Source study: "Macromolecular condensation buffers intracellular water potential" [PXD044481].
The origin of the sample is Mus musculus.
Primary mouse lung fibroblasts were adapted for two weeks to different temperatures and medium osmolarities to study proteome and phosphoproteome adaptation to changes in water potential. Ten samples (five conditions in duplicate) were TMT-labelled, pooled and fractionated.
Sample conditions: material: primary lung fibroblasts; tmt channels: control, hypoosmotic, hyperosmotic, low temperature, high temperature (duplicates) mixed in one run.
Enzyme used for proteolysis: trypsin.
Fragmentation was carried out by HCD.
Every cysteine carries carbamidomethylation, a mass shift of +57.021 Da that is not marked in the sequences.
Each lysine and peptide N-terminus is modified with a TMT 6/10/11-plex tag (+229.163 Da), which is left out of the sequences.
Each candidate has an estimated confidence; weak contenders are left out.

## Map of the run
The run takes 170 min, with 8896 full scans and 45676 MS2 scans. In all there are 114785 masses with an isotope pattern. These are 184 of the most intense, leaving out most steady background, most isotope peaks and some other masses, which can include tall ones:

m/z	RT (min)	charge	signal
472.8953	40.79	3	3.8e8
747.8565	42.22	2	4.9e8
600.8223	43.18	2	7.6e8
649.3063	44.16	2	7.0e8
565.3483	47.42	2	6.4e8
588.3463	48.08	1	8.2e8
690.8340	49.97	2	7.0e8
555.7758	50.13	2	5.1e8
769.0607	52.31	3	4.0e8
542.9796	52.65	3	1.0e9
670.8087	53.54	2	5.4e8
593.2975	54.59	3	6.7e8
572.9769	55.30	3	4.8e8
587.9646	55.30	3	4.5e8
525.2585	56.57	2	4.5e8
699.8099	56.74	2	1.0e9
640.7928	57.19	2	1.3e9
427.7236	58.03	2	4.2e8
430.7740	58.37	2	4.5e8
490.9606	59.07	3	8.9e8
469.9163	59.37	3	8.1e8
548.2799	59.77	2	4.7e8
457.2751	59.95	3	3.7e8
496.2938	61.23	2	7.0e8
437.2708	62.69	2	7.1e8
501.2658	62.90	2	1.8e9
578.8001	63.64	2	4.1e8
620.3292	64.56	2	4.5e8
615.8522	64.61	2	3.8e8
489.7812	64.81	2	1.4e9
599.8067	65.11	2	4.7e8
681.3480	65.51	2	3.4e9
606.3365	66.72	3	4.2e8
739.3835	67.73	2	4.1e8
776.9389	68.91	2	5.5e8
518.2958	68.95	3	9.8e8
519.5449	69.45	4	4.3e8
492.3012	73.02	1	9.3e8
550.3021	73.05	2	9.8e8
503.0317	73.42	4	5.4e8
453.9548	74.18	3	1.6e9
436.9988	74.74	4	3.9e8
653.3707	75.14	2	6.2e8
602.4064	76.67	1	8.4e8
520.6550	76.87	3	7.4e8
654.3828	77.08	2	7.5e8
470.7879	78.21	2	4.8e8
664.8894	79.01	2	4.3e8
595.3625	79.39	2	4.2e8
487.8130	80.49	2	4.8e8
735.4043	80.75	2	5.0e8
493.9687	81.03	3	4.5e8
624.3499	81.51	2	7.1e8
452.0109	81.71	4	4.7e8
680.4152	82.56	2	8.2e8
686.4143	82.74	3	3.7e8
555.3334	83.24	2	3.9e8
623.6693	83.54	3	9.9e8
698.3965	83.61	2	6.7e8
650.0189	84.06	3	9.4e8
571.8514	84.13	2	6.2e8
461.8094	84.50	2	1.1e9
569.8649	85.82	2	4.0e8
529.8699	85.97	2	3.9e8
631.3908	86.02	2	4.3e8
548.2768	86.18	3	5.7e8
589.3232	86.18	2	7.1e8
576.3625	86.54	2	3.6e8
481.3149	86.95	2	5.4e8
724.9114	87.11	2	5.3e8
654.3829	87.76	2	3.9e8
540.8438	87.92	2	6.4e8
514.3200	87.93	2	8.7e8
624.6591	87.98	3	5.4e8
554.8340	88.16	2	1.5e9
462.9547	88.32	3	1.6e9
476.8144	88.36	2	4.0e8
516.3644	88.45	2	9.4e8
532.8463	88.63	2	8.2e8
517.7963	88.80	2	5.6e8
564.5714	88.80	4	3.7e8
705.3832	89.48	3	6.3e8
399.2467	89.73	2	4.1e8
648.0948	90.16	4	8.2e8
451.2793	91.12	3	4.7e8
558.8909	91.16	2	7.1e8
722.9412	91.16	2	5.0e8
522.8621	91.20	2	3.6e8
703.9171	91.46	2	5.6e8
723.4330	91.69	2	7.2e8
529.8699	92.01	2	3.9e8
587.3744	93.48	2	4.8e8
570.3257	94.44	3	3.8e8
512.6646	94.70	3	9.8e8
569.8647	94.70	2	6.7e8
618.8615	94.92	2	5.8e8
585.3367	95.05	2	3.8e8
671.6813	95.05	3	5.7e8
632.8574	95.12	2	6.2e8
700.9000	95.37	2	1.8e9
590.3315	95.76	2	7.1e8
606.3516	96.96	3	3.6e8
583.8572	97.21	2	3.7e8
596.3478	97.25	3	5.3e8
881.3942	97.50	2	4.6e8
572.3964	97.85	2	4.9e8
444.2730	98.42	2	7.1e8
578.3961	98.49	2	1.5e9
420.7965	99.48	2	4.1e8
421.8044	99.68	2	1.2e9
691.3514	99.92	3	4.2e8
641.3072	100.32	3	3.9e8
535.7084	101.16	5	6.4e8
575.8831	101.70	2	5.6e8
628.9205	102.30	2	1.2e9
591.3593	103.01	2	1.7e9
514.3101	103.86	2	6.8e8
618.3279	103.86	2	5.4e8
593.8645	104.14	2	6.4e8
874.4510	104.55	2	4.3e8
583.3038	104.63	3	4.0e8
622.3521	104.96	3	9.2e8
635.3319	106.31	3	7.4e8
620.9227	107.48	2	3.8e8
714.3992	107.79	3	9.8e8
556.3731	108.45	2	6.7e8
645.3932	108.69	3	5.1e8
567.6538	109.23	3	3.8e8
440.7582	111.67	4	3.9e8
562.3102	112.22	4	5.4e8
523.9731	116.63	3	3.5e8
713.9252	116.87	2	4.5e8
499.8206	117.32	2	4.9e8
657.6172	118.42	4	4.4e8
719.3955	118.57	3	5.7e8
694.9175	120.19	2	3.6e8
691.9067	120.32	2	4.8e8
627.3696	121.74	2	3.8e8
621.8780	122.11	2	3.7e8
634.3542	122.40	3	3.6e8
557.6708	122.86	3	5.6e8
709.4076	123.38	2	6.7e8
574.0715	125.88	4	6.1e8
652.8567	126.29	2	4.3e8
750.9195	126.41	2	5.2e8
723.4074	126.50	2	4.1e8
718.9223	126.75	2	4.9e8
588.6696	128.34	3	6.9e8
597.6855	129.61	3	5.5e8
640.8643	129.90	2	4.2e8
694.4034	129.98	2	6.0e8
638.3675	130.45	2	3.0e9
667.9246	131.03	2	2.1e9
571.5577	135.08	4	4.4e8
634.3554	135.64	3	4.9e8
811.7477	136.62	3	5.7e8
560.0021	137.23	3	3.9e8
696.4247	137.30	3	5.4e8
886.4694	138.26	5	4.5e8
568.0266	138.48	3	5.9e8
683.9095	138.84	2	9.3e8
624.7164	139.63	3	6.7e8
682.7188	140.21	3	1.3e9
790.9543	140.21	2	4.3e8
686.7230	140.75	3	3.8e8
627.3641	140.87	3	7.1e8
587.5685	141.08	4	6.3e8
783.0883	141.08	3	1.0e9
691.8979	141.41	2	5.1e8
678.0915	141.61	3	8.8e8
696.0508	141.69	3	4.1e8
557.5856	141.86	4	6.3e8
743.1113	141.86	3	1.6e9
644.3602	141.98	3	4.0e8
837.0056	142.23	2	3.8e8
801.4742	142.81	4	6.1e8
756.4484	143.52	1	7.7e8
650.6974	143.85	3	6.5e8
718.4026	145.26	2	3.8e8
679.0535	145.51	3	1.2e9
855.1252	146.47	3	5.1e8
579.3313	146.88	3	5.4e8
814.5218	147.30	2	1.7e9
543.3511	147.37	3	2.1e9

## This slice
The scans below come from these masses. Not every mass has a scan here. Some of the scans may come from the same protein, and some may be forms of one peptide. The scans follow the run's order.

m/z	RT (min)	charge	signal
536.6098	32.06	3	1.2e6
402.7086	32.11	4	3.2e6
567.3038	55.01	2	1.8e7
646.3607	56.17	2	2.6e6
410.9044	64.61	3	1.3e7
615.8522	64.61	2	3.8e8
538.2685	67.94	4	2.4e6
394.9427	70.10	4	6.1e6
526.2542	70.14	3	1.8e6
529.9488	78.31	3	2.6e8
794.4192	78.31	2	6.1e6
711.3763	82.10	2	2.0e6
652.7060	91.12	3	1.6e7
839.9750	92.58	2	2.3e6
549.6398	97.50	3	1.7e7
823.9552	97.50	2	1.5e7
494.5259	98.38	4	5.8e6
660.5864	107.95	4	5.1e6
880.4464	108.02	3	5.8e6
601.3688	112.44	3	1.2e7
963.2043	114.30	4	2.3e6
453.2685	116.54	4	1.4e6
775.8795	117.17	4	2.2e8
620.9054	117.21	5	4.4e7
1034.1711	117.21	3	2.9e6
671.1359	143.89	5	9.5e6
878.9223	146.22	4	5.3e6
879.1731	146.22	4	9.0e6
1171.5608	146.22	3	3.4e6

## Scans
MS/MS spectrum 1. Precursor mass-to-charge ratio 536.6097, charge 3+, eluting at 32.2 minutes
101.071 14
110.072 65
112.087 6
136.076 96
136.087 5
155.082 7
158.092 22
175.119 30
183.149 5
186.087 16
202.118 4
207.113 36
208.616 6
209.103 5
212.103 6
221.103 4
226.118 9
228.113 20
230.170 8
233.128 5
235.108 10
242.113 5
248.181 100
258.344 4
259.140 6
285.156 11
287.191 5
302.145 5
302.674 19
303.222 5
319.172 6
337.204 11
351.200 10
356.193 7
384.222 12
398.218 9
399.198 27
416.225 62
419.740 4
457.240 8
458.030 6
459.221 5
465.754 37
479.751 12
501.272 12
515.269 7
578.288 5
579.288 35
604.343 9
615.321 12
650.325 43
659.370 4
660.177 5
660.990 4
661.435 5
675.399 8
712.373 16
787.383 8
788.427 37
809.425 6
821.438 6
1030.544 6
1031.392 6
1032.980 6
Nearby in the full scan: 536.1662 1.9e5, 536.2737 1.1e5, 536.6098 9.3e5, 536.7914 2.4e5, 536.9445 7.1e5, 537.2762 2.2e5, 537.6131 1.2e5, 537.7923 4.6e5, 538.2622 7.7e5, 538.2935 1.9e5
Ions assigned: 101.071 imm. Q | 110.072 imm. H | 112.087 imm. R-17 | 136.076 imm. Y | 155.082 int. PG | 158.092 y1-17 | 175.119 y1 | 207.113 int. AY-28 | 208.616 y4(2+) | 209.103 int. HA | 230.170 cleaved tag | 235.108 int. AY | 242.113 int. PGS | 302.145 y3-17 | 319.172 y3 | 398.218 y4-18 | 399.198 y4-17 | 416.225 y4 | 479.751 b6(2+) | 515.269 b7(2+) | 579.288 y5 | 650.325 y6 | 787.383 y7 | 821.438 b5
Suggested sequence: YAQTQHAYPGSR
P(correct): 99%
Next best: n/a
From: Nidogen-2 (Nid2, O88322)

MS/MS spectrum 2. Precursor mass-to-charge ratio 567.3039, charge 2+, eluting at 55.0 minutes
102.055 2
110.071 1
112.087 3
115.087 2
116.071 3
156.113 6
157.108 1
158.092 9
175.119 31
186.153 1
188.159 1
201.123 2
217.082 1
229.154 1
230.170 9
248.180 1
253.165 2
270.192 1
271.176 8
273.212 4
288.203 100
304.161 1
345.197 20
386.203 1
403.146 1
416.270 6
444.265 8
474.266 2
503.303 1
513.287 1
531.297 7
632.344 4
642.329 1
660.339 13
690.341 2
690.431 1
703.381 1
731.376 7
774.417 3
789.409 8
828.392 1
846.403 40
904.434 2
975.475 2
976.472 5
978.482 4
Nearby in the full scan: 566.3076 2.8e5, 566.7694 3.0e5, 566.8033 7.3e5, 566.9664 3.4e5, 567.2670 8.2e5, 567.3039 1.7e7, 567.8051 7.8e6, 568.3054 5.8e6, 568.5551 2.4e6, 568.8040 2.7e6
Ions assigned: 102.055 imm. E | 112.087 imm. R-17 | 157.108 y1-18 | 158.092 y1-17 | 175.119 y1 | 217.082 int. SE | 230.170 cleaved tag | 270.192 y2-18 | 271.176 y2-17 | 288.203 y2 | 345.197 b1 | 386.203 y3-17 | 403.146 int. SEAD | 416.270 a2 | 444.265 b2 | 474.266 y4 | 503.303 a3 | 513.287 b3-18 | 531.297 b3 | 632.344 a4 | 642.329 b4-18 | 660.339 b4 | 690.341 y6 | 703.381 a5 | 731.376 b5 | 789.409 y7 | 828.392 b6-18 | 846.403 b6
Suggested sequence: DVSEADLR
P(correct): 99%
Next best: n/a
From: Rho GTPase-activating protein 5 (Arhgap5, P97393)

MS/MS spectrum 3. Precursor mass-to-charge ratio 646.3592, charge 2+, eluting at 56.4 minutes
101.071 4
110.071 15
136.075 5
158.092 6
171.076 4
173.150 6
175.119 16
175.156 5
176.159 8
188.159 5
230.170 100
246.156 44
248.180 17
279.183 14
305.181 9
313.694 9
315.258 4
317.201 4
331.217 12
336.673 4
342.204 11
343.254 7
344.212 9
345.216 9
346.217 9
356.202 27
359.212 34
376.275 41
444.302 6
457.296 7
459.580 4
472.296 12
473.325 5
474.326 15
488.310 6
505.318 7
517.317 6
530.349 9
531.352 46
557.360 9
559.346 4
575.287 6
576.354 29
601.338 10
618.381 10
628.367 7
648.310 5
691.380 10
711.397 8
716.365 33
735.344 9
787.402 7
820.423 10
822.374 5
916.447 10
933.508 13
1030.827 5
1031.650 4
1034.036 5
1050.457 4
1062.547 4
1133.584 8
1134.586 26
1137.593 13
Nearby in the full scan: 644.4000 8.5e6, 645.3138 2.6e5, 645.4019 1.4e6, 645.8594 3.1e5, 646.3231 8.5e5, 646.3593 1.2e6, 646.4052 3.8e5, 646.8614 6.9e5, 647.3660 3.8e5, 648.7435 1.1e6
Ions assigned: 230.170 cleaved tag | 331.217 a1 | 359.212 b1 | 376.275 y1 | 444.302 a2 | 472.296 b2 | 505.318 y2 | 576.354 y3 | 601.338 b3 | 691.380 y4 | 716.365 b4 | 787.402 b5 | 820.423 y5 | 916.447 b6 | 933.508 y6
Suggested sequence: EIEDAEK
P(correct): 50%
Next best: ELEDAEK, probability 50%
From: S-adenosylhomocysteine hydrolase-like protein 1 (Ahcyl1, Q80SW1) (or a close relative)

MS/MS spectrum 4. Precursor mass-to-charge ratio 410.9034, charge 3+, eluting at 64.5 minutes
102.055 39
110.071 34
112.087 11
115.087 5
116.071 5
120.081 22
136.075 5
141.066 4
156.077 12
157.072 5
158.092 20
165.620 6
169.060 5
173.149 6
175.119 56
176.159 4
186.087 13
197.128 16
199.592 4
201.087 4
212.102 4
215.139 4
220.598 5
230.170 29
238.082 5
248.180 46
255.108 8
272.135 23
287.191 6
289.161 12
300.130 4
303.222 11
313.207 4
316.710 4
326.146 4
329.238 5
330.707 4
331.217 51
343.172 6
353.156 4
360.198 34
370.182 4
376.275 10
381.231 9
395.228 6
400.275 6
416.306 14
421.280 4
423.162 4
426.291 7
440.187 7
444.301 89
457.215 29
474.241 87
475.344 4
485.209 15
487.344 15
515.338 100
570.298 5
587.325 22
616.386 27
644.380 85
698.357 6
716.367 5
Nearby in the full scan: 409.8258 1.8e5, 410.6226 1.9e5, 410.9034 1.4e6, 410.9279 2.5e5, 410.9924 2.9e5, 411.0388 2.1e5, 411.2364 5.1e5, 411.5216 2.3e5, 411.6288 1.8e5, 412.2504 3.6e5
Ions assigned: 102.055 imm. E | 112.087 imm. R-17 | 158.092 y1-17 | 175.119 y1 | 186.087 int. NA | 201.087 int. AE | 230.170 cleaved tag | 272.135 y2-17 | 289.161 y2 | 300.130 int. NAN | 303.222 a1 | 331.217 b1 | 343.172 y3-17 | 360.198 y3 | 416.306 a2 | 426.291 b2-18 | 444.301 b2 | 457.215 y4-17 | 474.241 y4 | 487.344 a3 | 515.338 b3 | 570.298 y5-17 | 587.325 y5 | 616.386 a4 | 644.380 b4 | 698.357 y6-18 | 716.367 y6
Suggested sequence: TLAEINANR
P(correct): 99%
Next best: n/a
From: Cytoplasmic dynein 1 intermediate chain 2 (Dync1i2, O88487)

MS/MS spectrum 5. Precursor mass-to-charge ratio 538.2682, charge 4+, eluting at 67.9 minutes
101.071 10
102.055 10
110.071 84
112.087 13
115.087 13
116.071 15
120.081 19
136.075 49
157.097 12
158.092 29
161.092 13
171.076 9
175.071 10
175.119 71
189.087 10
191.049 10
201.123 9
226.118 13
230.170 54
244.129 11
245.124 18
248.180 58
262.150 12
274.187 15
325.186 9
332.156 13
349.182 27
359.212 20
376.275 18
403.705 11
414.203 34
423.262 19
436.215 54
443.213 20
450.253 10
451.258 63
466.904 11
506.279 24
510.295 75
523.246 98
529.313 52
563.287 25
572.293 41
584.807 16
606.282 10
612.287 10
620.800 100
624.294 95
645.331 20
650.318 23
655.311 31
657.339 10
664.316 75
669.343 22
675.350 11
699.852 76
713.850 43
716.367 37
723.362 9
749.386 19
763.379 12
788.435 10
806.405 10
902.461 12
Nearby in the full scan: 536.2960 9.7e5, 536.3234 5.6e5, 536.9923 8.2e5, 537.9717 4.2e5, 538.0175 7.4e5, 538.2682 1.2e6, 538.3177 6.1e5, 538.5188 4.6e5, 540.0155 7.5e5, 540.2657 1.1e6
Ions assigned: 102.055 imm. E | 110.071 imm. H | 112.087 imm. R-17 | 120.081 imm. F | 136.075 imm. Y | 158.092 y1-17 | 161.092 int. TS-28 | 171.076 int. TS-18 | 175.071 int. SS | 175.119 y1 | 189.087 int. TS | 201.123 int. VT | 230.170 cleaved tag | 245.124 y2-17 | 262.150 y2 | 332.156 y3-17 | 349.182 y3 | 359.212 b1 | 403.705 b4(2+) | 414.203 b7(3+) | 436.215 y4 | 443.213 b8(3+) | 506.279 b2 | 523.246 y5 | 563.287 b6(2+) | 606.282 y6-18 | 612.287 b7-17(2+) | 620.800 b7(2+) | 624.294 y6 | 655.311 b8-18(2+) | 664.316 b8(2+) | 669.343 b3 | 713.850 b9(2+) | 723.362 y7 | 763.379 b10(2+) | 806.405 b4
Suggested sequence: EFYHYRDSVVTSSSSR isolated at M+1
P(correct): 99%
Next best: n/a
From: Nidogen-2 (Nid2, O88322)

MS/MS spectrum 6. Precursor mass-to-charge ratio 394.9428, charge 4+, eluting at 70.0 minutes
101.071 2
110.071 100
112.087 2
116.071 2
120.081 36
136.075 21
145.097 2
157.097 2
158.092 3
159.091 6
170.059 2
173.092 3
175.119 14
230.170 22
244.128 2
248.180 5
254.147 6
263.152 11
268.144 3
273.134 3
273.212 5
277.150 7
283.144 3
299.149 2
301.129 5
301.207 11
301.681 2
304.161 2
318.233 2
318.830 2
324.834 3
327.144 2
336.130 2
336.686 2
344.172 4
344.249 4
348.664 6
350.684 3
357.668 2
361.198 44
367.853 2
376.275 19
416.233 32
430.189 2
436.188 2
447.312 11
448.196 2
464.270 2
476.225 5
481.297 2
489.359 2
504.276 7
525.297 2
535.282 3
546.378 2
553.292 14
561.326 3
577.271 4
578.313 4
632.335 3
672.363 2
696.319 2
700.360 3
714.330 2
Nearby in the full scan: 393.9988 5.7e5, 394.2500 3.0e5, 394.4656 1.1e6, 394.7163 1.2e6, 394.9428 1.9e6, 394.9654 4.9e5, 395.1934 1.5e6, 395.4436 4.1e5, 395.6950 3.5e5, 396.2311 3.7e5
Ions assigned: 110.071 imm. H | 112.087 imm. R-17 | 120.081 imm. F | 136.075 imm. Y | 158.092 y1-17 | 159.091 imm. W | 175.119 y1 | 230.170 cleaved tag | 268.144 b3-18(2+) | 273.134 int. YH-28 | 273.212 a1 | 277.150 b3(2+) | 301.129 int. YH | 301.207 b1 | 344.172 y2-17 | 348.664 y5-18(2+) | 350.684 b4(2+) | 357.668 y5(2+) | 361.198 y2 | 416.233 b2 | 448.196 int. HFY | 476.225 y3 | 525.297 a3 | 535.282 b3-18 | 553.292 b3 | 577.271 y4 | 672.363 a4 | 696.319 y5-18 | 700.360 b4 | 714.330 y5
Suggested sequence: ADHFYHTDWR
P(correct): 99%
Next best: n/a
From: Nidogen-2 (Nid2, O88322)

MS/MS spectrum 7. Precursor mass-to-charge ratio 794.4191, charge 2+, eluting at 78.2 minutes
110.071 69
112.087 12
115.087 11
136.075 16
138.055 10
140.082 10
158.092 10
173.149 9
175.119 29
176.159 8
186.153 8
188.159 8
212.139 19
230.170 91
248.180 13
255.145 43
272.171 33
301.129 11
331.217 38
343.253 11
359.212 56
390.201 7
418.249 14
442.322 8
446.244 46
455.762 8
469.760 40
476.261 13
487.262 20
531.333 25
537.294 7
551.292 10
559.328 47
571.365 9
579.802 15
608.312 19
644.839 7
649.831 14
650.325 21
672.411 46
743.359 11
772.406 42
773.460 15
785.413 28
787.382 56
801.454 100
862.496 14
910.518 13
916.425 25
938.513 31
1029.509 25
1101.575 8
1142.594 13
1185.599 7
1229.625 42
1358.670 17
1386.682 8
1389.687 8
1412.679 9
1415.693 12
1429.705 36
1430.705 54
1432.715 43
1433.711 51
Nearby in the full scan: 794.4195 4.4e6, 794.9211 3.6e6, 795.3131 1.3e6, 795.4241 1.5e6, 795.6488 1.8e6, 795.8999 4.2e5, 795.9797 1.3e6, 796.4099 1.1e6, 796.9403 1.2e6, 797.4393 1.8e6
Ions assigned: 110.071 imm. H | 112.087 imm. R-17 | 136.075 imm. Y | 158.092 y1-17 | 175.119 y1 | 230.170 cleaved tag | 255.145 y2-17 | 272.171 y2 | 301.129 int. HY | 331.217 a1 | 359.212 b1 | 418.249 a2 | 446.244 b2 | 469.760 b6(2+) | 487.262 y5 | 531.333 a3 | 551.292 b7(2+) | 559.328 b3 | 579.802 b8(2+) | 608.312 b9(2+) | 649.831 b10-18(2+) | 650.325 y6 | 672.411 b4 | 773.460 a5 | 785.413 p-18(2+) | 787.382 y7 | 801.454 b5 | 910.518 a6 | 916.425 y8 | 938.513 b6 | 1029.509 y9 | 1101.575 b7 | 1142.594 y10 | 1229.625 y11
Suggested sequence: ESLLEHYGGTPR
P(correct): 99%
Next best: n/a
From: Nidogen-2 (Nid2, O88322)

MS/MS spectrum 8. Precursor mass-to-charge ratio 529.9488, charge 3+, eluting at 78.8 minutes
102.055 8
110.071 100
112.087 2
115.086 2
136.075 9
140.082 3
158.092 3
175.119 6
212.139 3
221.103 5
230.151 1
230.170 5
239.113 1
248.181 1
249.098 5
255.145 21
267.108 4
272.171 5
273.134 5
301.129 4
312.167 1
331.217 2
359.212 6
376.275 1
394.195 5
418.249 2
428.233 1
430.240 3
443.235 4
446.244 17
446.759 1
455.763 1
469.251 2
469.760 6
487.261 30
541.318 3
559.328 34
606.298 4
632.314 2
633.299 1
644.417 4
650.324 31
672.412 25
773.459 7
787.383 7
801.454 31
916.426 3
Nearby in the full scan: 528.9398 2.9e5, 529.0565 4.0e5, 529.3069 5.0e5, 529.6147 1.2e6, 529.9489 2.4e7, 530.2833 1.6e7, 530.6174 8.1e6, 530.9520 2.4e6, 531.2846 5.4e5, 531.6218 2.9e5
Same neutral mass as scan 7, in a different charge state. The peaks in common include scan 7's b5, b6(2+), y1, y2, y5, y6, y7 and y8.
Ions assigned: 102.055 imm. E | 110.071 imm. H | 112.087 imm. R-17 | 136.075 imm. Y | 158.092 y1-17 | 175.119 y1 | 230.170 cleaved tag | 239.113 int. EH-28 | 249.098 int. EH-18 | 255.145 y2-17 | 267.108 int. EH | 272.171 y2 | 273.134 int. HY-28 | 301.129 int. HY | 331.217 a1 | 359.212 b1 | 394.195 y7(2+) | 418.249 a2 | 428.233 b2-18 | 430.240 y4 | 446.244 b2 | 469.251 y5-18 | 469.760 b6(2+) | 487.261 y5 | 541.318 b3-18 | 559.328 b3 | 632.314 y6-18 | 633.299 y6-17 | 644.417 a4 | 650.324 y6 | 672.412 b4 | 773.459 a5 | 787.383 y7 | 801.454 b5 | 916.426 y8
Suggested sequence: ESLLEHYGGTPR
P(correct): 99%
Next best: n/a
From: Nidogen-2 (Nid2, O88322)

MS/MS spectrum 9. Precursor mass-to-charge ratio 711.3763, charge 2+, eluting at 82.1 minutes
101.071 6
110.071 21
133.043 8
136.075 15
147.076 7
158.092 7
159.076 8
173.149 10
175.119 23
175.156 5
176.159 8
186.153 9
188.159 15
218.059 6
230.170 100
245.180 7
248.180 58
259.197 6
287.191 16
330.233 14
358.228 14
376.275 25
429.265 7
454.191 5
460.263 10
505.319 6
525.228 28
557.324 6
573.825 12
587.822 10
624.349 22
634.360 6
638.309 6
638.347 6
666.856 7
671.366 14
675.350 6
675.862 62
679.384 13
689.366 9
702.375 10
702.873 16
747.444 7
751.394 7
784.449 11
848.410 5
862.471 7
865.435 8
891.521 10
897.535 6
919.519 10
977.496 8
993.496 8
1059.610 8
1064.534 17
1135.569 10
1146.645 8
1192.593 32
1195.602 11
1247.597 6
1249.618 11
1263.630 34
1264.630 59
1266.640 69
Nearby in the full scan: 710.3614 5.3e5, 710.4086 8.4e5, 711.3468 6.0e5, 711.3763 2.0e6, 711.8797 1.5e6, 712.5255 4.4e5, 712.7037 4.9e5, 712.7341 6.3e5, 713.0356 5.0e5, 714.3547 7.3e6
Ions assigned: 101.071 imm. Q | 230.170 cleaved tag | 330.233 a1 | 358.228 b1 | 376.275 y1 | 429.265 b2 | 557.324 b3 | 671.366 b4 | 679.384 p-64(2+) | 702.375 p-18(2+) | 702.873 p-17(2+) | 751.394 y4 | 848.410 y5-17 | 865.435 y5 | 993.496 y6 | 1064.534 y7
Suggested sequence: QAQNNM[Oxidation]NK
P(correct): 90%
Next best: n/a
From: Coiled-coil domain-containing protein 183 (Ccdc183, A2AJB1)

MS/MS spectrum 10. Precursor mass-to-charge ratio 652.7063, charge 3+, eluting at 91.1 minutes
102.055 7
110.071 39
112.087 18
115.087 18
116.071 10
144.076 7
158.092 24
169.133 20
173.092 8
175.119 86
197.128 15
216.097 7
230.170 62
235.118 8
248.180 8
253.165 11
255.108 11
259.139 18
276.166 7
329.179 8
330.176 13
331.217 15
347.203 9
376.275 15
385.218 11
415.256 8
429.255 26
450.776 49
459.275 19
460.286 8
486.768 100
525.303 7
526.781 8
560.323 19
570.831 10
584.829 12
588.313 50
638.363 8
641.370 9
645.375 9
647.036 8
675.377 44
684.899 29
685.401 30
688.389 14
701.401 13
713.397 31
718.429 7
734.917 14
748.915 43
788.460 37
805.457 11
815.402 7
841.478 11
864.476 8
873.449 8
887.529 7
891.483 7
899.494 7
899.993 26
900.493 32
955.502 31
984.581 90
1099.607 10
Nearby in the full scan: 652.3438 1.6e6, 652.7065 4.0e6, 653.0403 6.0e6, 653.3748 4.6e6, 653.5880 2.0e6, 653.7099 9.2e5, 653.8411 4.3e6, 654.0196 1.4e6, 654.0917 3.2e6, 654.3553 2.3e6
Ions assigned: 102.055 imm. E | 112.087 imm. R-17 | 158.092 y1-17 | 169.133 int. PV-28 | 173.092 int. AT | 175.119 y1 | 197.128 int. PV | 216.097 int. SGA | 230.170 cleaved tag | 259.139 y2-17 | 276.166 y2 | 329.179 int. LSGA | 330.176 y3-17 | 331.217 b1 | 347.203 y3 | 385.218 int. LRD | 429.255 b5(2+) | 459.275 b2 | 460.286 y4 | 486.768 b6(2+) | 525.303 int. PVLSGA | 526.781 b7-17(2+) | 560.323 a3 | 584.829 b8(2+) | 588.313 b3 | 641.370 b9(2+) | 647.036 p-17(3+) | 675.377 y7 | 701.401 b4 | 713.397 b11(2+) | 748.915 b12(2+) | 788.460 y8 | 805.457 b13(2+) | 887.529 y9 | 955.502 b6-17 | 984.581 y10 | 1099.607 y11
Suggested sequence: TQELRDPVLSGAIATR
P(correct): 99%
Next best: n/a
From: Choline/ethanolamine kinase (Chkb, O55229)

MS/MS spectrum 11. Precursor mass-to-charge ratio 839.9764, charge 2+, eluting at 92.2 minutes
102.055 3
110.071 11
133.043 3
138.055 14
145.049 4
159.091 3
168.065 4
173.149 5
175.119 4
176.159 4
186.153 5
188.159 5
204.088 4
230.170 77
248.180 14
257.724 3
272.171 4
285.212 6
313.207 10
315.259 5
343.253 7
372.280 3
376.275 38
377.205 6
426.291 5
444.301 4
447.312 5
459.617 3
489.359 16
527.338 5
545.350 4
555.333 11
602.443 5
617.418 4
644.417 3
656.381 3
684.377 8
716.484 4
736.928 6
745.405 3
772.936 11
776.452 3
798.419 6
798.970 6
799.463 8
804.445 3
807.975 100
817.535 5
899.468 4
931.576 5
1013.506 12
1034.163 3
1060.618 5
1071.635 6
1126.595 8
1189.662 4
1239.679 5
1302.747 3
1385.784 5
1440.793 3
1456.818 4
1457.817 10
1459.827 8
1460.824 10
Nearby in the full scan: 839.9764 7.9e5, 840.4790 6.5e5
Ions assigned: 102.055 imm. E | 230.170 cleaved tag | 376.275 y1 | 377.205 b1 | 426.291 b2-64 | 489.359 y2 | 555.333 b3-64 | 602.443 y3 | 684.377 b4-64 | 716.484 y4 | 798.419 b5-64 | 807.975 p-64(2+) | 817.535 y5 | 899.468 b6-64 | 931.576 y6 | 1013.506 b7-64 | 1060.618 y7 | 1126.595 b8-64 | 1189.662 y8 | 1239.679 b9-64 | 1302.747 y9
Suggested sequence: M[Oxidation]LEENTNILK
P(correct): 99%
Next best: n/a
From: Tropomodulin-3 (Tmod3, Q9JHJ0)

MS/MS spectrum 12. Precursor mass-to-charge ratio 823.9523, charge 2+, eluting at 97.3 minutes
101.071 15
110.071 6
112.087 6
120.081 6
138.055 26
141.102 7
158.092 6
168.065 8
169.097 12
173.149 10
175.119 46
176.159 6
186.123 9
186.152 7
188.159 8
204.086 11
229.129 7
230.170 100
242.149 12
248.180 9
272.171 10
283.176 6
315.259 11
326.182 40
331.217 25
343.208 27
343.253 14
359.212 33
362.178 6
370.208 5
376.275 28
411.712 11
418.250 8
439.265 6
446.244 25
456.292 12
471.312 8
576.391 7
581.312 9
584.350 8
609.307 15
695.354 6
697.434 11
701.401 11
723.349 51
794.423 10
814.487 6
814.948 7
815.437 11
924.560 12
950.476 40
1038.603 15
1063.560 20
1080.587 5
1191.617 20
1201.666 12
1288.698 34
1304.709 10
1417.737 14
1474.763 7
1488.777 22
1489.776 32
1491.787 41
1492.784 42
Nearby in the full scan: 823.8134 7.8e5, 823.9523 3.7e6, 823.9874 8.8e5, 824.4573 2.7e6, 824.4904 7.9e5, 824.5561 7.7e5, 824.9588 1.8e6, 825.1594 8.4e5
Ions assigned: 101.071 imm. Q | 112.087 imm. R-17 | 141.102 int. PA-28 | 158.092 y1-17 | 169.097 int. PA | 175.119 y1 | 229.129 y2-17 | 230.170 cleaved tag | 242.149 int. QL | 326.182 y3-17 | 331.217 a1 | 343.208 y3 | 359.212 b1 | 370.208 int. QLQ | 418.250 a2 | 439.265 y4-17 | 446.244 b2 | 456.292 y4 | 581.312 a3 | 584.350 y5 | 609.307 b3 | 695.354 a4 | 697.434 y6 | 723.349 b4 | 814.948 p-18(2+) | 815.437 p-17(2+) | 924.560 y8 | 950.476 b6 | 1038.603 y9 | 1063.560 b7 | 1191.617 b8 | 1201.666 y10 | 1288.698 y11 | 1304.709 b9
Suggested sequence: ESYNVQLQLPAR
P(correct): 99%
Next best: n/a
From: Nidogen-2 (Nid2, O88322)

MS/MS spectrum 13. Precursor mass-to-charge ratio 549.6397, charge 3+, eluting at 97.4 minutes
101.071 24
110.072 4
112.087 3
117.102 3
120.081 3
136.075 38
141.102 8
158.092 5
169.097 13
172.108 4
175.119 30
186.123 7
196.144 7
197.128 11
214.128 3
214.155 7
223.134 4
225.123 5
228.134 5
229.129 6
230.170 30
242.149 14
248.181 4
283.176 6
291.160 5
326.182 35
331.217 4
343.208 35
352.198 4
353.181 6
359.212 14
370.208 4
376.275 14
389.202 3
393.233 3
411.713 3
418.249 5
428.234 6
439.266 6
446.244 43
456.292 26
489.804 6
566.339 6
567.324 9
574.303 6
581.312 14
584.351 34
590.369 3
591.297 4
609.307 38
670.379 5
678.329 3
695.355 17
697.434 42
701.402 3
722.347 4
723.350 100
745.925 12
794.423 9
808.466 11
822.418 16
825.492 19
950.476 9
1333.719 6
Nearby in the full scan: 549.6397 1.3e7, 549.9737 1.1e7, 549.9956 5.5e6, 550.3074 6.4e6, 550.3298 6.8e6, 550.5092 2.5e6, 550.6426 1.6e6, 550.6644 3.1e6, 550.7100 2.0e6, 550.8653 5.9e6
The same neutral mass as scan 12, at another charge and at about the same time. Recurring here: that scan's b3, b4, b6, y1, y3, y4, y5 and y6.
Ions assigned: 101.071 imm. Q | 112.087 imm. R-17 | 136.075 imm. Y | 141.102 int. PA-28 | 158.092 y1-17 | 169.097 int. PA | 172.108 y3(2+) | 175.119 y1 | 214.155 int. QL-28 | 228.134 int. VQ | 229.129 y2-17 | 230.170 cleaved tag | 242.149 int. QL | 326.182 y3-17 | 331.217 a1 | 343.208 y3 | 359.212 b1 | 370.208 int. QLQ | 418.249 a2 | 428.234 b2-18 | 439.266 y4-17 | 446.244 b2 | 456.292 y4 | 567.324 y5-17 | 581.312 a3 | 584.351 y5 | 591.297 b3-18 | 609.307 b3 | 695.355 a4 | 697.434 y6 | 723.350 b4 | 794.423 a5 | 808.466 y7-17 | 822.418 b5 | 825.492 y7 | 950.476 b6
Suggested sequence: ESYNVQLQLPAR
P(correct): 99%
Next best: n/a
From: Nidogen-2 (Nid2, O88322)

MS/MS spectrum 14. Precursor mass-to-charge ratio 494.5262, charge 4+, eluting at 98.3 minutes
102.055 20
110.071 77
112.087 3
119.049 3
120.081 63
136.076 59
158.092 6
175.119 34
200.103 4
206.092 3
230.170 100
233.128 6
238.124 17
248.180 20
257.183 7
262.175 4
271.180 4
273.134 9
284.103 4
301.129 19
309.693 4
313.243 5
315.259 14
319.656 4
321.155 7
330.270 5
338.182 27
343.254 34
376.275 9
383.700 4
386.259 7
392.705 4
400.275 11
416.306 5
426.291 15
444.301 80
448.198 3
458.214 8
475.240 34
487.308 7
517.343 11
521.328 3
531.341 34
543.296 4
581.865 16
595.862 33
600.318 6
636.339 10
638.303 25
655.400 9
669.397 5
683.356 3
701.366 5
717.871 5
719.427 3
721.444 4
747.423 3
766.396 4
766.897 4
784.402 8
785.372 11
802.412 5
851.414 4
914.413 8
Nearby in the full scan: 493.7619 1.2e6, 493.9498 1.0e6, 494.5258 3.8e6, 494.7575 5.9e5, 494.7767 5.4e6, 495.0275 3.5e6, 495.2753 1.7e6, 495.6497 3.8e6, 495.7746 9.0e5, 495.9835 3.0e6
Ions assigned: 102.055 imm. E | 110.071 imm. H | 112.087 imm. R-17 | 120.081 imm. F | 136.076 imm. Y | 158.092 y1-17 | 175.119 y1 | 230.170 cleaved tag | 238.124 y3(2+) | 273.134 int. YH-28 | 301.129 int. YH | 315.259 a1 | 319.656 y4(2+) | 321.155 y2-17 | 338.182 y2 | 343.254 b1 | 383.700 y9(4+) | 416.306 a2 | 426.291 b2-18 | 444.301 b2 | 448.198 int. FYH | 458.214 y3-17 | 475.240 y3 | 487.308 int. KE | 521.328 int. YK | 531.341 b5(2+) | 595.862 b6(2+) | 636.339 y7(2+) | 638.303 y4 | 669.397 b7(2+) | 717.871 y8(2+) | 719.427 int. TPYK | 747.423 int. PYKE | 766.396 y9(2+) | 766.897 y9(2+) iso1 | 785.372 y5 | 914.413 y6
Suggested sequence: ITPYKEFYHYR
P(correct): 99%
Next best: n/a
From: Nidogen-2 (Nid2, O88322)

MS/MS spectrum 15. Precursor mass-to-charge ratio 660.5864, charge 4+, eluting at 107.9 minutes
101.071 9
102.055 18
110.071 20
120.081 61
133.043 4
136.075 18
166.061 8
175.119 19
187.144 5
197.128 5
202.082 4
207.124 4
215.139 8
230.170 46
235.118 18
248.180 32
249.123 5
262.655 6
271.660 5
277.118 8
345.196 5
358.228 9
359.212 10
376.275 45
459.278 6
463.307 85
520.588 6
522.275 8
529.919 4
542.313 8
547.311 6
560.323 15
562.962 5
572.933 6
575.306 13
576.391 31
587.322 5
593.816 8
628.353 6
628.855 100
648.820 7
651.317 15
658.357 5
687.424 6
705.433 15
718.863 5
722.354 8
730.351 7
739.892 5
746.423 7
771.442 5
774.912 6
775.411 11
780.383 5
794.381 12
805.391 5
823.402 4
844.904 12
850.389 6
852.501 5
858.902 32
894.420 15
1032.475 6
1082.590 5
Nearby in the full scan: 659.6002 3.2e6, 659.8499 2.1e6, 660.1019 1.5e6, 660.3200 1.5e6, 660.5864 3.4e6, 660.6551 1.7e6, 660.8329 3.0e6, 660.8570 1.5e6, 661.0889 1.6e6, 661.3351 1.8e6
Ions assigned: 101.071 imm. Q | 102.055 imm. E | 120.081 imm. F | 136.075 imm. Y | 230.170 cleaved tag | 358.228 b1 | 376.275 y1 | 459.278 b2 | 463.307 y2 | 542.313 b3-18 | 560.323 b3 | 576.391 y3 | 687.424 y4-18 | 705.433 y4 | 718.863 y10(2+) | 746.423 b5 | 852.501 y5
Suggested sequence: QTTVSNSQQAYQEAFEISK plus a sodium ion in place of a proton (+21.982 Da), site not determined
P(correct): 90%
Next best: n/a
From: 14-3-3 protein beta/alpha (Ywhab, Q9CQV8)

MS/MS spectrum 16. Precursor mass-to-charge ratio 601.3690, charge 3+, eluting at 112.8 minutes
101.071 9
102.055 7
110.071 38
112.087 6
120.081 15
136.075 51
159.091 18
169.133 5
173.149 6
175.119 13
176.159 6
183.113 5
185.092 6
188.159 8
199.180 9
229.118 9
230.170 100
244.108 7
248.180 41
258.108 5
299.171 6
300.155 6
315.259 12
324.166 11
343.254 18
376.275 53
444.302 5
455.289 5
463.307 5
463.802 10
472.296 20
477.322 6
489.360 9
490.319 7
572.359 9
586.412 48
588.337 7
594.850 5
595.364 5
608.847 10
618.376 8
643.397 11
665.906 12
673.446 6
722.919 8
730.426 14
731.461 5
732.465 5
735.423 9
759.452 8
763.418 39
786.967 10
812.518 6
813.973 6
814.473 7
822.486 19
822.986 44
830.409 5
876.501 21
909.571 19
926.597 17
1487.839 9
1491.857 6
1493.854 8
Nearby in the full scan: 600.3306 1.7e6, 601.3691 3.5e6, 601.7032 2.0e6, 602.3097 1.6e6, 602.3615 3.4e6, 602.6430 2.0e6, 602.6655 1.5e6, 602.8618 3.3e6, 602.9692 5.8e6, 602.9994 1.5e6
Ions assigned: 101.071 imm. Q | 102.055 imm. E | 112.087 imm. R-17 | 136.075 imm. Y | 185.092 int. PS | 230.170 cleaved tag | 258.108 int. EQ | 315.259 a1 | 343.254 b1 | 376.275 y1 | 444.302 a2 | 455.289 y6-17(2+) | 463.802 y6(2+) | 472.296 b2 | 489.360 y2 | 572.359 a3 | 586.412 y3 | 595.364 p-18(3+) | 608.847 b8(2+) | 665.906 y9(2+) | 730.426 y10(2+) | 735.423 a4 | 763.418 b4 | 812.518 y5-17 | 876.501 b5 | 909.571 y6-17 | 926.597 y6
Suggested sequence: LEQYLPSRPLK
P(correct): 99%
Next best: n/a
From: Choline/ethanolamine kinase (Chkb, O55229)

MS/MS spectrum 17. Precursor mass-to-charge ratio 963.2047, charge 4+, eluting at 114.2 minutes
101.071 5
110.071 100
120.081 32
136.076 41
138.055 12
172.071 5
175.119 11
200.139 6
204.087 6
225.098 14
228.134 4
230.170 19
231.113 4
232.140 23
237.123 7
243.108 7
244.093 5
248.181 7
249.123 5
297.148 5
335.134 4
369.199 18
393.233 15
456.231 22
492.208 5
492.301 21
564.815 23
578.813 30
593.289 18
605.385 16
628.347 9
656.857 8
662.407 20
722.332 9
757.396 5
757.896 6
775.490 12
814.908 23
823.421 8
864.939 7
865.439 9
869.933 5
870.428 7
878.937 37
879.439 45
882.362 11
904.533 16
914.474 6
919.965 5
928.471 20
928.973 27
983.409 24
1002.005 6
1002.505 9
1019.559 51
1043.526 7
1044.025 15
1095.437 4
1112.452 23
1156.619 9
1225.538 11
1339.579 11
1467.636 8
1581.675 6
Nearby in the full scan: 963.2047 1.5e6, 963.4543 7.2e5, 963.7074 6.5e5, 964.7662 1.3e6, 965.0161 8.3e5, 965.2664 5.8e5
Ions assigned: 101.071 imm. Q | 110.071 imm. H | 120.081 imm. F | 136.076 imm. Y | 172.071 int. NG | 175.119 y1 | 200.139 int. QV-28 | 225.098 int. HS | 228.134 int. QV | 230.170 cleaved tag | 231.113 int. FT-18 | 232.140 y2 | 243.108 int. NGA | 244.093 int. DQ | 249.123 int. FT | 297.148 y5(2+) | 335.134 int. YNG | 369.199 y3 | 393.233 b1 | 456.231 y4 | 492.208 y8(2+) | 492.301 b2 | 578.813 b8(2+) | 593.289 y5 | 605.385 b3 | 628.347 b9(2+) | 656.857 b10(2+) | 662.407 b4 | 722.332 y6 | 757.396 b12(2+) | 757.896 b12(2+) iso1 | 775.490 b5 | 814.908 b13(2+) | 869.933 b14-18(2+) | 870.428 b14-17(2+) | 878.937 b14(2+) | 879.439 b14(2+) iso1 | 882.362 y7 | 904.533 b6 | 919.965 b15-17(2+) | 928.471 b15(2+) | 928.973 b15(2+) iso1 | 983.409 y8 | 1002.005 b16(2+) | 1002.505 b16(2+) iso1 | 1019.559 b7 | 1043.526 b17-18(2+) | 1044.025 b17-17(2+) | 1112.452 y9 | 1156.619 b8 | 1225.538 y10 | 1339.579 y11 | 1467.636 y13 | 1581.675 y14
Suggested sequence: YVIGLEDHVGSNDQVFTYNGANLETCEHSHGR isolated at M+2
P(correct): 98%
Next best: n/a
From: Nidogen-2 (Nid2, O88322)

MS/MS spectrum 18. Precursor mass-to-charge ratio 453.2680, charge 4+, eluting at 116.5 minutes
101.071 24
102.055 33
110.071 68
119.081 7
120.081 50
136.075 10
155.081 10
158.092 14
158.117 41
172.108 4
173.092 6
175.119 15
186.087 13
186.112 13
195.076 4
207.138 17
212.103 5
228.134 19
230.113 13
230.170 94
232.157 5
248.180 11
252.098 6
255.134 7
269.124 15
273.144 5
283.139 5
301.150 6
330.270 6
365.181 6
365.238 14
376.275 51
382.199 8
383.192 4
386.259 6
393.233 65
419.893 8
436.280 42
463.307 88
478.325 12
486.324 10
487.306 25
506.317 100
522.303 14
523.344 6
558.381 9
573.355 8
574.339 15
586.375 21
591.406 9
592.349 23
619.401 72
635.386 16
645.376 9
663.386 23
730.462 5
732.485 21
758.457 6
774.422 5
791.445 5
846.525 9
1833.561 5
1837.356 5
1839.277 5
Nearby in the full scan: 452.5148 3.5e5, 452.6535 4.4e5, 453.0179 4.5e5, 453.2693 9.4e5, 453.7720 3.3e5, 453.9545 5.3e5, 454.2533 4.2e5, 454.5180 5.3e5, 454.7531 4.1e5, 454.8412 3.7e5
Ions assigned: 101.071 imm. Q | 102.055 imm. E | 136.075 imm. Y | 155.081 int. AT-18 | 158.092 int. NA-28 | 173.092 int. AT | 186.087 int. NA | 212.103 int. TQ-18 | 228.134 int. LN | 230.113 int. TQ | 230.170 cleaved tag | 232.157 y2(2+) | 283.139 int. ATQ-18 | 301.150 int. ATQ | 365.238 a1 | 376.275 y1 | 393.233 b1 | 463.307 y2 | 478.325 a2 | 506.317 b2 | 574.339 y3-18 | 591.406 a3 | 592.349 y3 | 619.401 b3 | 645.376 y4-18 | 663.386 y4 | 732.485 b4 | 774.422 y5-17 | 791.445 y5 | 846.525 b5
Suggested sequence: YLILNATQAESK isolated at M+1
P(correct): 99%
Next best: n/a
From: 14-3-3 protein beta/alpha (Ywhab, Q9CQV8)

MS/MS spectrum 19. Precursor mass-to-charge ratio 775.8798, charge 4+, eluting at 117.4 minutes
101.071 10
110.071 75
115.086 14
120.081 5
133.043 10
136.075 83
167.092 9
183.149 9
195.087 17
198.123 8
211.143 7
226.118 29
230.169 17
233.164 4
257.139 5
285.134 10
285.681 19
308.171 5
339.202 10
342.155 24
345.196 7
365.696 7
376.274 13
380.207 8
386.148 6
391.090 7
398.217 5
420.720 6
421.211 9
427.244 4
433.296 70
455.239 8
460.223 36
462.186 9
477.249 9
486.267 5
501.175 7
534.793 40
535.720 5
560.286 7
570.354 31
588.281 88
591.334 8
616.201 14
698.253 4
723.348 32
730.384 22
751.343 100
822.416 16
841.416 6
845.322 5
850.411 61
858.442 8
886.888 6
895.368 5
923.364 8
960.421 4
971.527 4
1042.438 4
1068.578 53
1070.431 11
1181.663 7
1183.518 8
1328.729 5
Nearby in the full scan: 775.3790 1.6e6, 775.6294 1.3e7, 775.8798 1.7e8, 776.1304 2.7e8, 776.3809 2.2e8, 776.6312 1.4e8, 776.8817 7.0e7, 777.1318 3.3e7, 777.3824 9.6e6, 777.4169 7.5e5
Ions assigned: 101.071 imm. Q | 110.071 imm. H | 120.081 imm. F | 133.043 imm. C(cam) | 136.075 imm. Y | 167.092 int. GH-28 | 183.149 int. IP-28 | 195.087 int. GH | 198.123 int. PQ-28 | 211.143 int. IP | 226.118 int. PQ | 230.169 cleaved tag | 257.139 int. HF-28 | 285.134 int. HF | 285.681 y3(2+) | 308.171 int. LGH | 339.202 int. PLQ | 342.155 int. GHF | 345.196 b1 | 365.696 y4(2+) | 376.274 y1 | 386.148 int. PQC | 391.090 int. CDD | 398.217 int. HFI | 421.211 y5-17(2+) | 433.296 y2 | 455.239 int. LGHF | 460.223 b2 | 486.267 y6(2+) | 501.175 int. PQCD | 534.793 y7(2+) | 560.286 a3 | 570.354 y3 | 588.281 b3 | 591.334 y8(2+) | 616.201 int. PQCDD | 723.348 a4 | 730.384 y4 | 751.343 b4 | 822.416 a5 | 841.416 y5-17 | 850.411 b5 | 858.442 y5 | 886.888 b13(2+) | 960.421 b14(2+) | 971.527 y6 | 1068.578 y7 | 1181.663 y8 | 1328.729 y9
Suggested sequence: DDQYVPQCDDLGHFIPLQCHGK
P(correct): 99%
Next best: n/a
From: Nidogen-2 (Nid2, O88322)

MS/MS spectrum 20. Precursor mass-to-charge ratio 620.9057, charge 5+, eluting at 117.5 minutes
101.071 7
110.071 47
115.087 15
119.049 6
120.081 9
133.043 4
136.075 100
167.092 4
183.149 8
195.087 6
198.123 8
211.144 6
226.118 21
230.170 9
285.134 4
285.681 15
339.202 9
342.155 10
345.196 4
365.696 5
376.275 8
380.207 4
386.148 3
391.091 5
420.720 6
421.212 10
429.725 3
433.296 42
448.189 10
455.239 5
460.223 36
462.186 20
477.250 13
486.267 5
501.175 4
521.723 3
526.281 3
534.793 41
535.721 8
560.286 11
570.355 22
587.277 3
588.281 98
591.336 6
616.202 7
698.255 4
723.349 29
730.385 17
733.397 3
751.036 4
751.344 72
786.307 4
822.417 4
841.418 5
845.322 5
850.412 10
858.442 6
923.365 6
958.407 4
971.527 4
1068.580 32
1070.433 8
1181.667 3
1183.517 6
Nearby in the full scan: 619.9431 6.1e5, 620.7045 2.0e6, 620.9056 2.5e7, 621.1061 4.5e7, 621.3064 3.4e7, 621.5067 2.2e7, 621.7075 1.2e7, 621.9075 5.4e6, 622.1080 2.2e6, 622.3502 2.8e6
The same neutral mass as scan 19, at another charge and at about the same time. Shared peaks include that scan's y4(2+), y5, y6, y6(2+), y7, y7(2+), y8 and y8(2+).
Ions assigned: 101.071 imm. Q | 110.071 imm. H | 120.081 imm. F | 133.043 imm. C(cam) | 136.075 imm. Y | 167.092 int. GH-28 | 183.149 int. IP-28 | 195.087 int. GH | 198.123 int. PQ-28 | 211.144 int. IP | 226.118 int. PQ | 230.170 cleaved tag | 285.134 int. HF | 285.681 y3(2+) | 339.202 int. PLQ | 342.155 int. GHF | 345.196 b1 | 365.696 y4(2+) | 376.275 y1 | 386.148 int. PQC | 391.091 int. CDD | 421.212 y5-17(2+) | 429.725 y5(2+) | 433.296 y2 | 455.239 int. LGHF | 460.223 b2 | 486.267 y6(2+) | 501.175 int. PQCD | 526.281 y7-17(2+) | 534.793 y7(2+) | 560.286 a3 | 570.355 y3 | 588.281 b3 | 591.336 y8(2+) | 616.202 int. PQCDD | 723.349 a4 | 730.385 y4 | 733.397 y10(2+) | 751.036 y17(3+) | 751.344 b4 | 822.417 a5 | 841.418 y5-17 | 850.412 b5 | 858.442 y5 | 971.527 y6 | 1068.580 y7 | 1181.667 y8
Suggested sequence: DDQYVPQCDDLGHFIPLQCHGK
P(correct): 99%
Next best: n/a
From: Nidogen-2 (Nid2, O88322)

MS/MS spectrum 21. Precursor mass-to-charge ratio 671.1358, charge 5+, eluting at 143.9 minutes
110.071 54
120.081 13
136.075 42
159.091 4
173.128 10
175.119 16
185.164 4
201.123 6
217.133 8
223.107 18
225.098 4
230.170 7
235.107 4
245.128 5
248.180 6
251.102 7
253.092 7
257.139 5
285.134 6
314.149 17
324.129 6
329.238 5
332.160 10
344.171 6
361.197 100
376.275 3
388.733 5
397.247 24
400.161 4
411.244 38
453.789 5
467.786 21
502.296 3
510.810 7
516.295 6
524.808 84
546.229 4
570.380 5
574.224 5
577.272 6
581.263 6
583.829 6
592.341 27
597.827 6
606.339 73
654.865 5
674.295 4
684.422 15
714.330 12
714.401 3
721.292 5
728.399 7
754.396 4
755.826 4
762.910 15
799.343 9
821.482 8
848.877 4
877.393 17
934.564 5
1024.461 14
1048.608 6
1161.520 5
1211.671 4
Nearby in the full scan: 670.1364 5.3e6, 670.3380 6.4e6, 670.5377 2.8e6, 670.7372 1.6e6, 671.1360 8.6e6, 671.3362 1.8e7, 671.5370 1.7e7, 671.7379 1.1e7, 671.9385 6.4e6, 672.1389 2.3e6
Compared with scan 6, the neutral mass is about 1774.90 Da heavier. The peaks in common include scan 6's y1, y2, y4 and y5.
Ions assigned: 110.071 imm. H | 120.081 imm. F | 136.075 imm. Y | 159.091 imm. W | 173.128 int. SI-28 | 175.119 y1 | 201.123 int. SI | 217.133 int. PF-28 | 223.107 int. SY-28 | 225.098 int. DH-28 | 230.170 cleaved tag | 235.107 int. FS | 245.128 int. PF | 251.102 int. SY | 253.092 int. DH | 257.139 int. HF-28 | 285.134 int. HF | 314.149 int. PFS-18 | 324.129 int. ADH | 329.238 b1 | 332.160 int. PFS | 344.171 y2-17 | 361.197 y2 | 400.161 int. DHF | 411.244 b5(2+) | 467.786 b6(2+) | 516.295 b7-17(2+) | 524.808 b7(2+) | 570.380 b3 | 577.272 y4 | 581.263 y8(2+) | 597.827 b8-17(2+) | 606.339 b8(2+) | 654.865 b9(2+) | 674.295 y10(2+) | 684.422 b4 | 714.330 y5 | 728.399 b10(2+) | 755.826 y11(2+) | 762.910 b11-18(2+) | 799.343 y12(2+) | 821.482 b5 | 848.877 y13(2+) | 877.393 y6 | 934.564 b6 | 1024.461 y7 | 1048.608 b7 | 1161.520 y8 | 1211.671 b8
Suggested sequence: VIQNHLNYPFSIVSYADHFYHTDWR
P(correct): 99%
Next best: n/a
From: Nidogen-2 (Nid2, O88322)

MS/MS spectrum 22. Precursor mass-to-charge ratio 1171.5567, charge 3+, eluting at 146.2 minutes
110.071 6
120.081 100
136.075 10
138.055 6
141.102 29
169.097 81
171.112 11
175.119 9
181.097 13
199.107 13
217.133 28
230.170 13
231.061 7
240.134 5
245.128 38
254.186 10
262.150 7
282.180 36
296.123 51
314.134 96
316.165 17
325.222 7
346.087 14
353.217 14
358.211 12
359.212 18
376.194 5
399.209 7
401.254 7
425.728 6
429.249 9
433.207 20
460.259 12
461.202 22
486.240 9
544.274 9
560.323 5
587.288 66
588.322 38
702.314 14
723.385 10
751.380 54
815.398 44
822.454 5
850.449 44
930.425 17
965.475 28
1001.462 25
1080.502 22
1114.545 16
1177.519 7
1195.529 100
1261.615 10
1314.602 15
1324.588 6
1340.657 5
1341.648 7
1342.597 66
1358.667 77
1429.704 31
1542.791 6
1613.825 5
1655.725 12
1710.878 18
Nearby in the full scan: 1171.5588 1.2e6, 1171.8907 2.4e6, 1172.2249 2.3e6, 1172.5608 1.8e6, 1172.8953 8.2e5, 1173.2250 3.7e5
Ions assigned: 110.071 imm. H | 120.081 imm. F | 136.075 imm. Y | 141.102 int. PA-28 | 169.097 int. PA | 171.112 int. PT-28 | 175.119 y1 | 181.097 int. PT-18 | 199.107 int. PT | 217.133 int. FP-28 | 230.170 cleaved tag | 231.061 int. DD | 245.128 int. FP | 262.150 y2 | 282.180 int. PAI | 296.123 int. PTD-18 | 314.134 int. PTD | 316.165 int. FPA | 346.087 int. DDD | 353.217 int. PAIA | 358.211 int. PFL | 359.212 b1 | 399.209 y3 | 429.249 int. FPAI | 460.259 b2 | 461.202 int. DFPT | 486.240 y4 | 544.274 int. PFLAD | 560.323 a3 | 587.288 y5 | 588.322 b3 | 702.314 y6 | 723.385 a4 | 751.380 b4 | 815.398 y7 | 822.454 a5 | 850.449 b5 | 930.425 y8 | 965.475 b6 | 1001.462 y9 | 1080.502 b7 | 1114.545 y10 | 1177.519 b8-18 | 1195.529 b8 | 1261.615 y11 | 1314.602 a9 | 1324.588 b9-18 | 1340.657 y12-18 | 1341.648 y12-17 | 1342.597 b9 | 1358.667 y12 | 1429.704 y13 | 1542.791 y14 | 1613.825 y15 | 1655.725 b12 | 1710.878 y16
Suggested sequence: ETQYVDDDFPTDFPAIAPFLADIDTSHSR
P(correct): 99%
Next best: n/a
From: Nidogen-2 (Nid2, O88322)

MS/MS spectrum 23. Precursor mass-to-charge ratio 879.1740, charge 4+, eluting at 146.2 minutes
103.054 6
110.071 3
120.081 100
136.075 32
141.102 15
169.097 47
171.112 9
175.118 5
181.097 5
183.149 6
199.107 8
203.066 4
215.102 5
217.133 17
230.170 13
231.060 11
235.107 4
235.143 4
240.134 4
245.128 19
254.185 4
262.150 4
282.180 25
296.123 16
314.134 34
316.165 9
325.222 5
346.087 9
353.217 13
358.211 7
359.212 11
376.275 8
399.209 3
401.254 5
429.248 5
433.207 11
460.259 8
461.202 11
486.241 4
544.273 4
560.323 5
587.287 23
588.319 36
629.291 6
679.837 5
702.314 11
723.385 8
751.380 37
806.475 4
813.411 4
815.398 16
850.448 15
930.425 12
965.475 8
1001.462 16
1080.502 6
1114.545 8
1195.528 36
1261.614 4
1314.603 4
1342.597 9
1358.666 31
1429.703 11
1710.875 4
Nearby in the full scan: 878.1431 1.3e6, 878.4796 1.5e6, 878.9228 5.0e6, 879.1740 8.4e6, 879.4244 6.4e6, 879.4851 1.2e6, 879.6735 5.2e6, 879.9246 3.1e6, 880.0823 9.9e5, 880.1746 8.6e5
Ions assigned: 110.071 imm. H | 120.081 imm. F | 136.075 imm. Y | 141.102 int. PA-28 | 169.097 int. PA | 171.112 int. PT-28 | 175.118 y1 | 181.097 int. PT-18 | 199.107 int. PT | 203.066 int. DD-28 | 215.102 int. VD | 217.133 int. FP-28 | 230.170 cleaved tag | 231.060 int. DD | 245.128 int. FP | 262.150 y2 | 282.180 int. PAI | 296.123 int. PTD-18 | 314.134 int. PTD | 316.165 int. FPA | 346.087 int. DDD | 353.217 int. PAIA | 358.211 int. PFL | 359.212 b1 | 399.209 y3 | 429.248 int. FPAI | 460.259 b2 | 461.202 int. DFPT | 486.241 y4 | 544.273 int. PFLAD | 560.323 a3 | 587.287 y5 | 588.319 b3 | 629.291 int. PTDFPA | 679.837 y12(2+) | 702.314 y6 | 723.385 a4 | 751.380 b4 | 815.398 y7 | 850.448 b5 | 930.425 y8 | 965.475 b6 | 1001.462 y9 | 1080.502 b7 | 1114.545 y10 | 1195.528 b8 | 1261.614 y11 | 1314.603 a9 | 1342.597 b9 | 1358.666 y12 | 1429.703 y13 | 1710.875 y16
Suggested sequence: ETQYVDDDFPTDFPAIAPFLADIDTSHSR isolated at M+1
P(correct): 99%
Next best: n/a
From: Nidogen-2 (Nid2, O88322)

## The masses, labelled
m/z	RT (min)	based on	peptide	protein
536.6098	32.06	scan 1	YAQTQHAYPGSR	Nid2
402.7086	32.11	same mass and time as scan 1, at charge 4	YAQTQHAYPGSR	Nid2
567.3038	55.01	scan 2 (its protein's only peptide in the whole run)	DVSEADLR	Arhgap5 (rests on one peptide)
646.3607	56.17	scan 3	EIEDAEK (I or L uncertain)	Ahcyl1 (or a close relative)
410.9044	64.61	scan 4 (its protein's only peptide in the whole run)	TLAEINANR	Dync1i2 (rests on one peptide)
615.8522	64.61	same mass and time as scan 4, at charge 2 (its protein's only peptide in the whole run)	TLAEINANR	Dync1i2 (rests on one peptide)
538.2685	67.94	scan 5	EFYHYRDSVVTSSSSR isolated at M+1	Nid2
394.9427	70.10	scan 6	ADHFYHTDWR	Nid2
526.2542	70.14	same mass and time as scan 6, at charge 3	ADHFYHTDWR	Nid2
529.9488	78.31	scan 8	ESLLEHYGGTPR	Nid2
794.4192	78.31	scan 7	ESLLEHYGGTPR	Nid2
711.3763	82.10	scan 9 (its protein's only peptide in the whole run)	QAQNNM[Oxidation]NK	Ccdc183 (rests on one peptide)
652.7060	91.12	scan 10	TQELRDPVLSGAIATR	Chkb
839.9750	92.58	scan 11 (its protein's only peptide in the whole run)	M[Oxidation]LEENTNILK	Tmod3 (rests on one peptide)
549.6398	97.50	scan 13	ESYNVQLQLPAR	Nid2
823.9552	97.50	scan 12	ESYNVQLQLPAR	Nid2
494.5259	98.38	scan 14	ITPYKEFYHYR	Nid2
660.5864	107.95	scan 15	QTTVSNSQQAYQEAFEISK plus a sodium ion in place of a proton (+21.982 Da), site not determined	Ywhab
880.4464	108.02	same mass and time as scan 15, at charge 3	QTTVSNSQQAYQEAFEISK plus a sodium ion in place of a proton (+21.982 Da), site not determined	Ywhab
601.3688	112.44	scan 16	LEQYLPSRPLK	Chkb
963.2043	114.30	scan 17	YVIGLEDHVGSNDQVFTYNGANLETCEHSHGR isolated at M+2	Nid2
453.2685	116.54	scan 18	YLILNATQAESK isolated at M+1	Ywhab
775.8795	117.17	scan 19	DDQYVPQCDDLGHFIPLQCHGK	Nid2
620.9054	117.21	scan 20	DDQYVPQCDDLGHFIPLQCHGK	Nid2
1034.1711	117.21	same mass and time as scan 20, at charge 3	DDQYVPQCDDLGHFIPLQCHGK	Nid2
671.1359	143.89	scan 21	VIQNHLNYPFSIVSYADHFYHTDWR	Nid2
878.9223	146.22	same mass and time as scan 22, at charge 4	ETQYVDDDFPTDFPAIAPFLADIDTSHSR	Nid2
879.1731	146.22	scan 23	ETQYVDDDFPTDFPAIAPFLADIDTSHSR isolated at M+1	Nid2
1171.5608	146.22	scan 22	ETQYVDDDFPTDFPAIAPFLADIDTSHSR	Nid2

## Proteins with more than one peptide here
- Scans 1, 5, 6, 7, 8, 12, 13, 14, 17, 19, 20, 21, 22 and 23: 10 peptides of Nidogen-2 (Nid2, O88322). These scans cover residues 91-119, 214-225, 486-517, 686-706, 974-985, 1052-1085 and 1338-1362 of its 1403 residues.
- Scans 10 and 16: 2 peptides of Choline/ethanolamine kinase (Chkb, O55229). These scans cover residues 144-170 of its 394 residues.
- Scans 15 and 18: 2 peptides of 14-3-3 protein beta/alpha (Ywhab, Q9CQV8). These scans cover residues 106-117 and 141-159 of its 246 residues.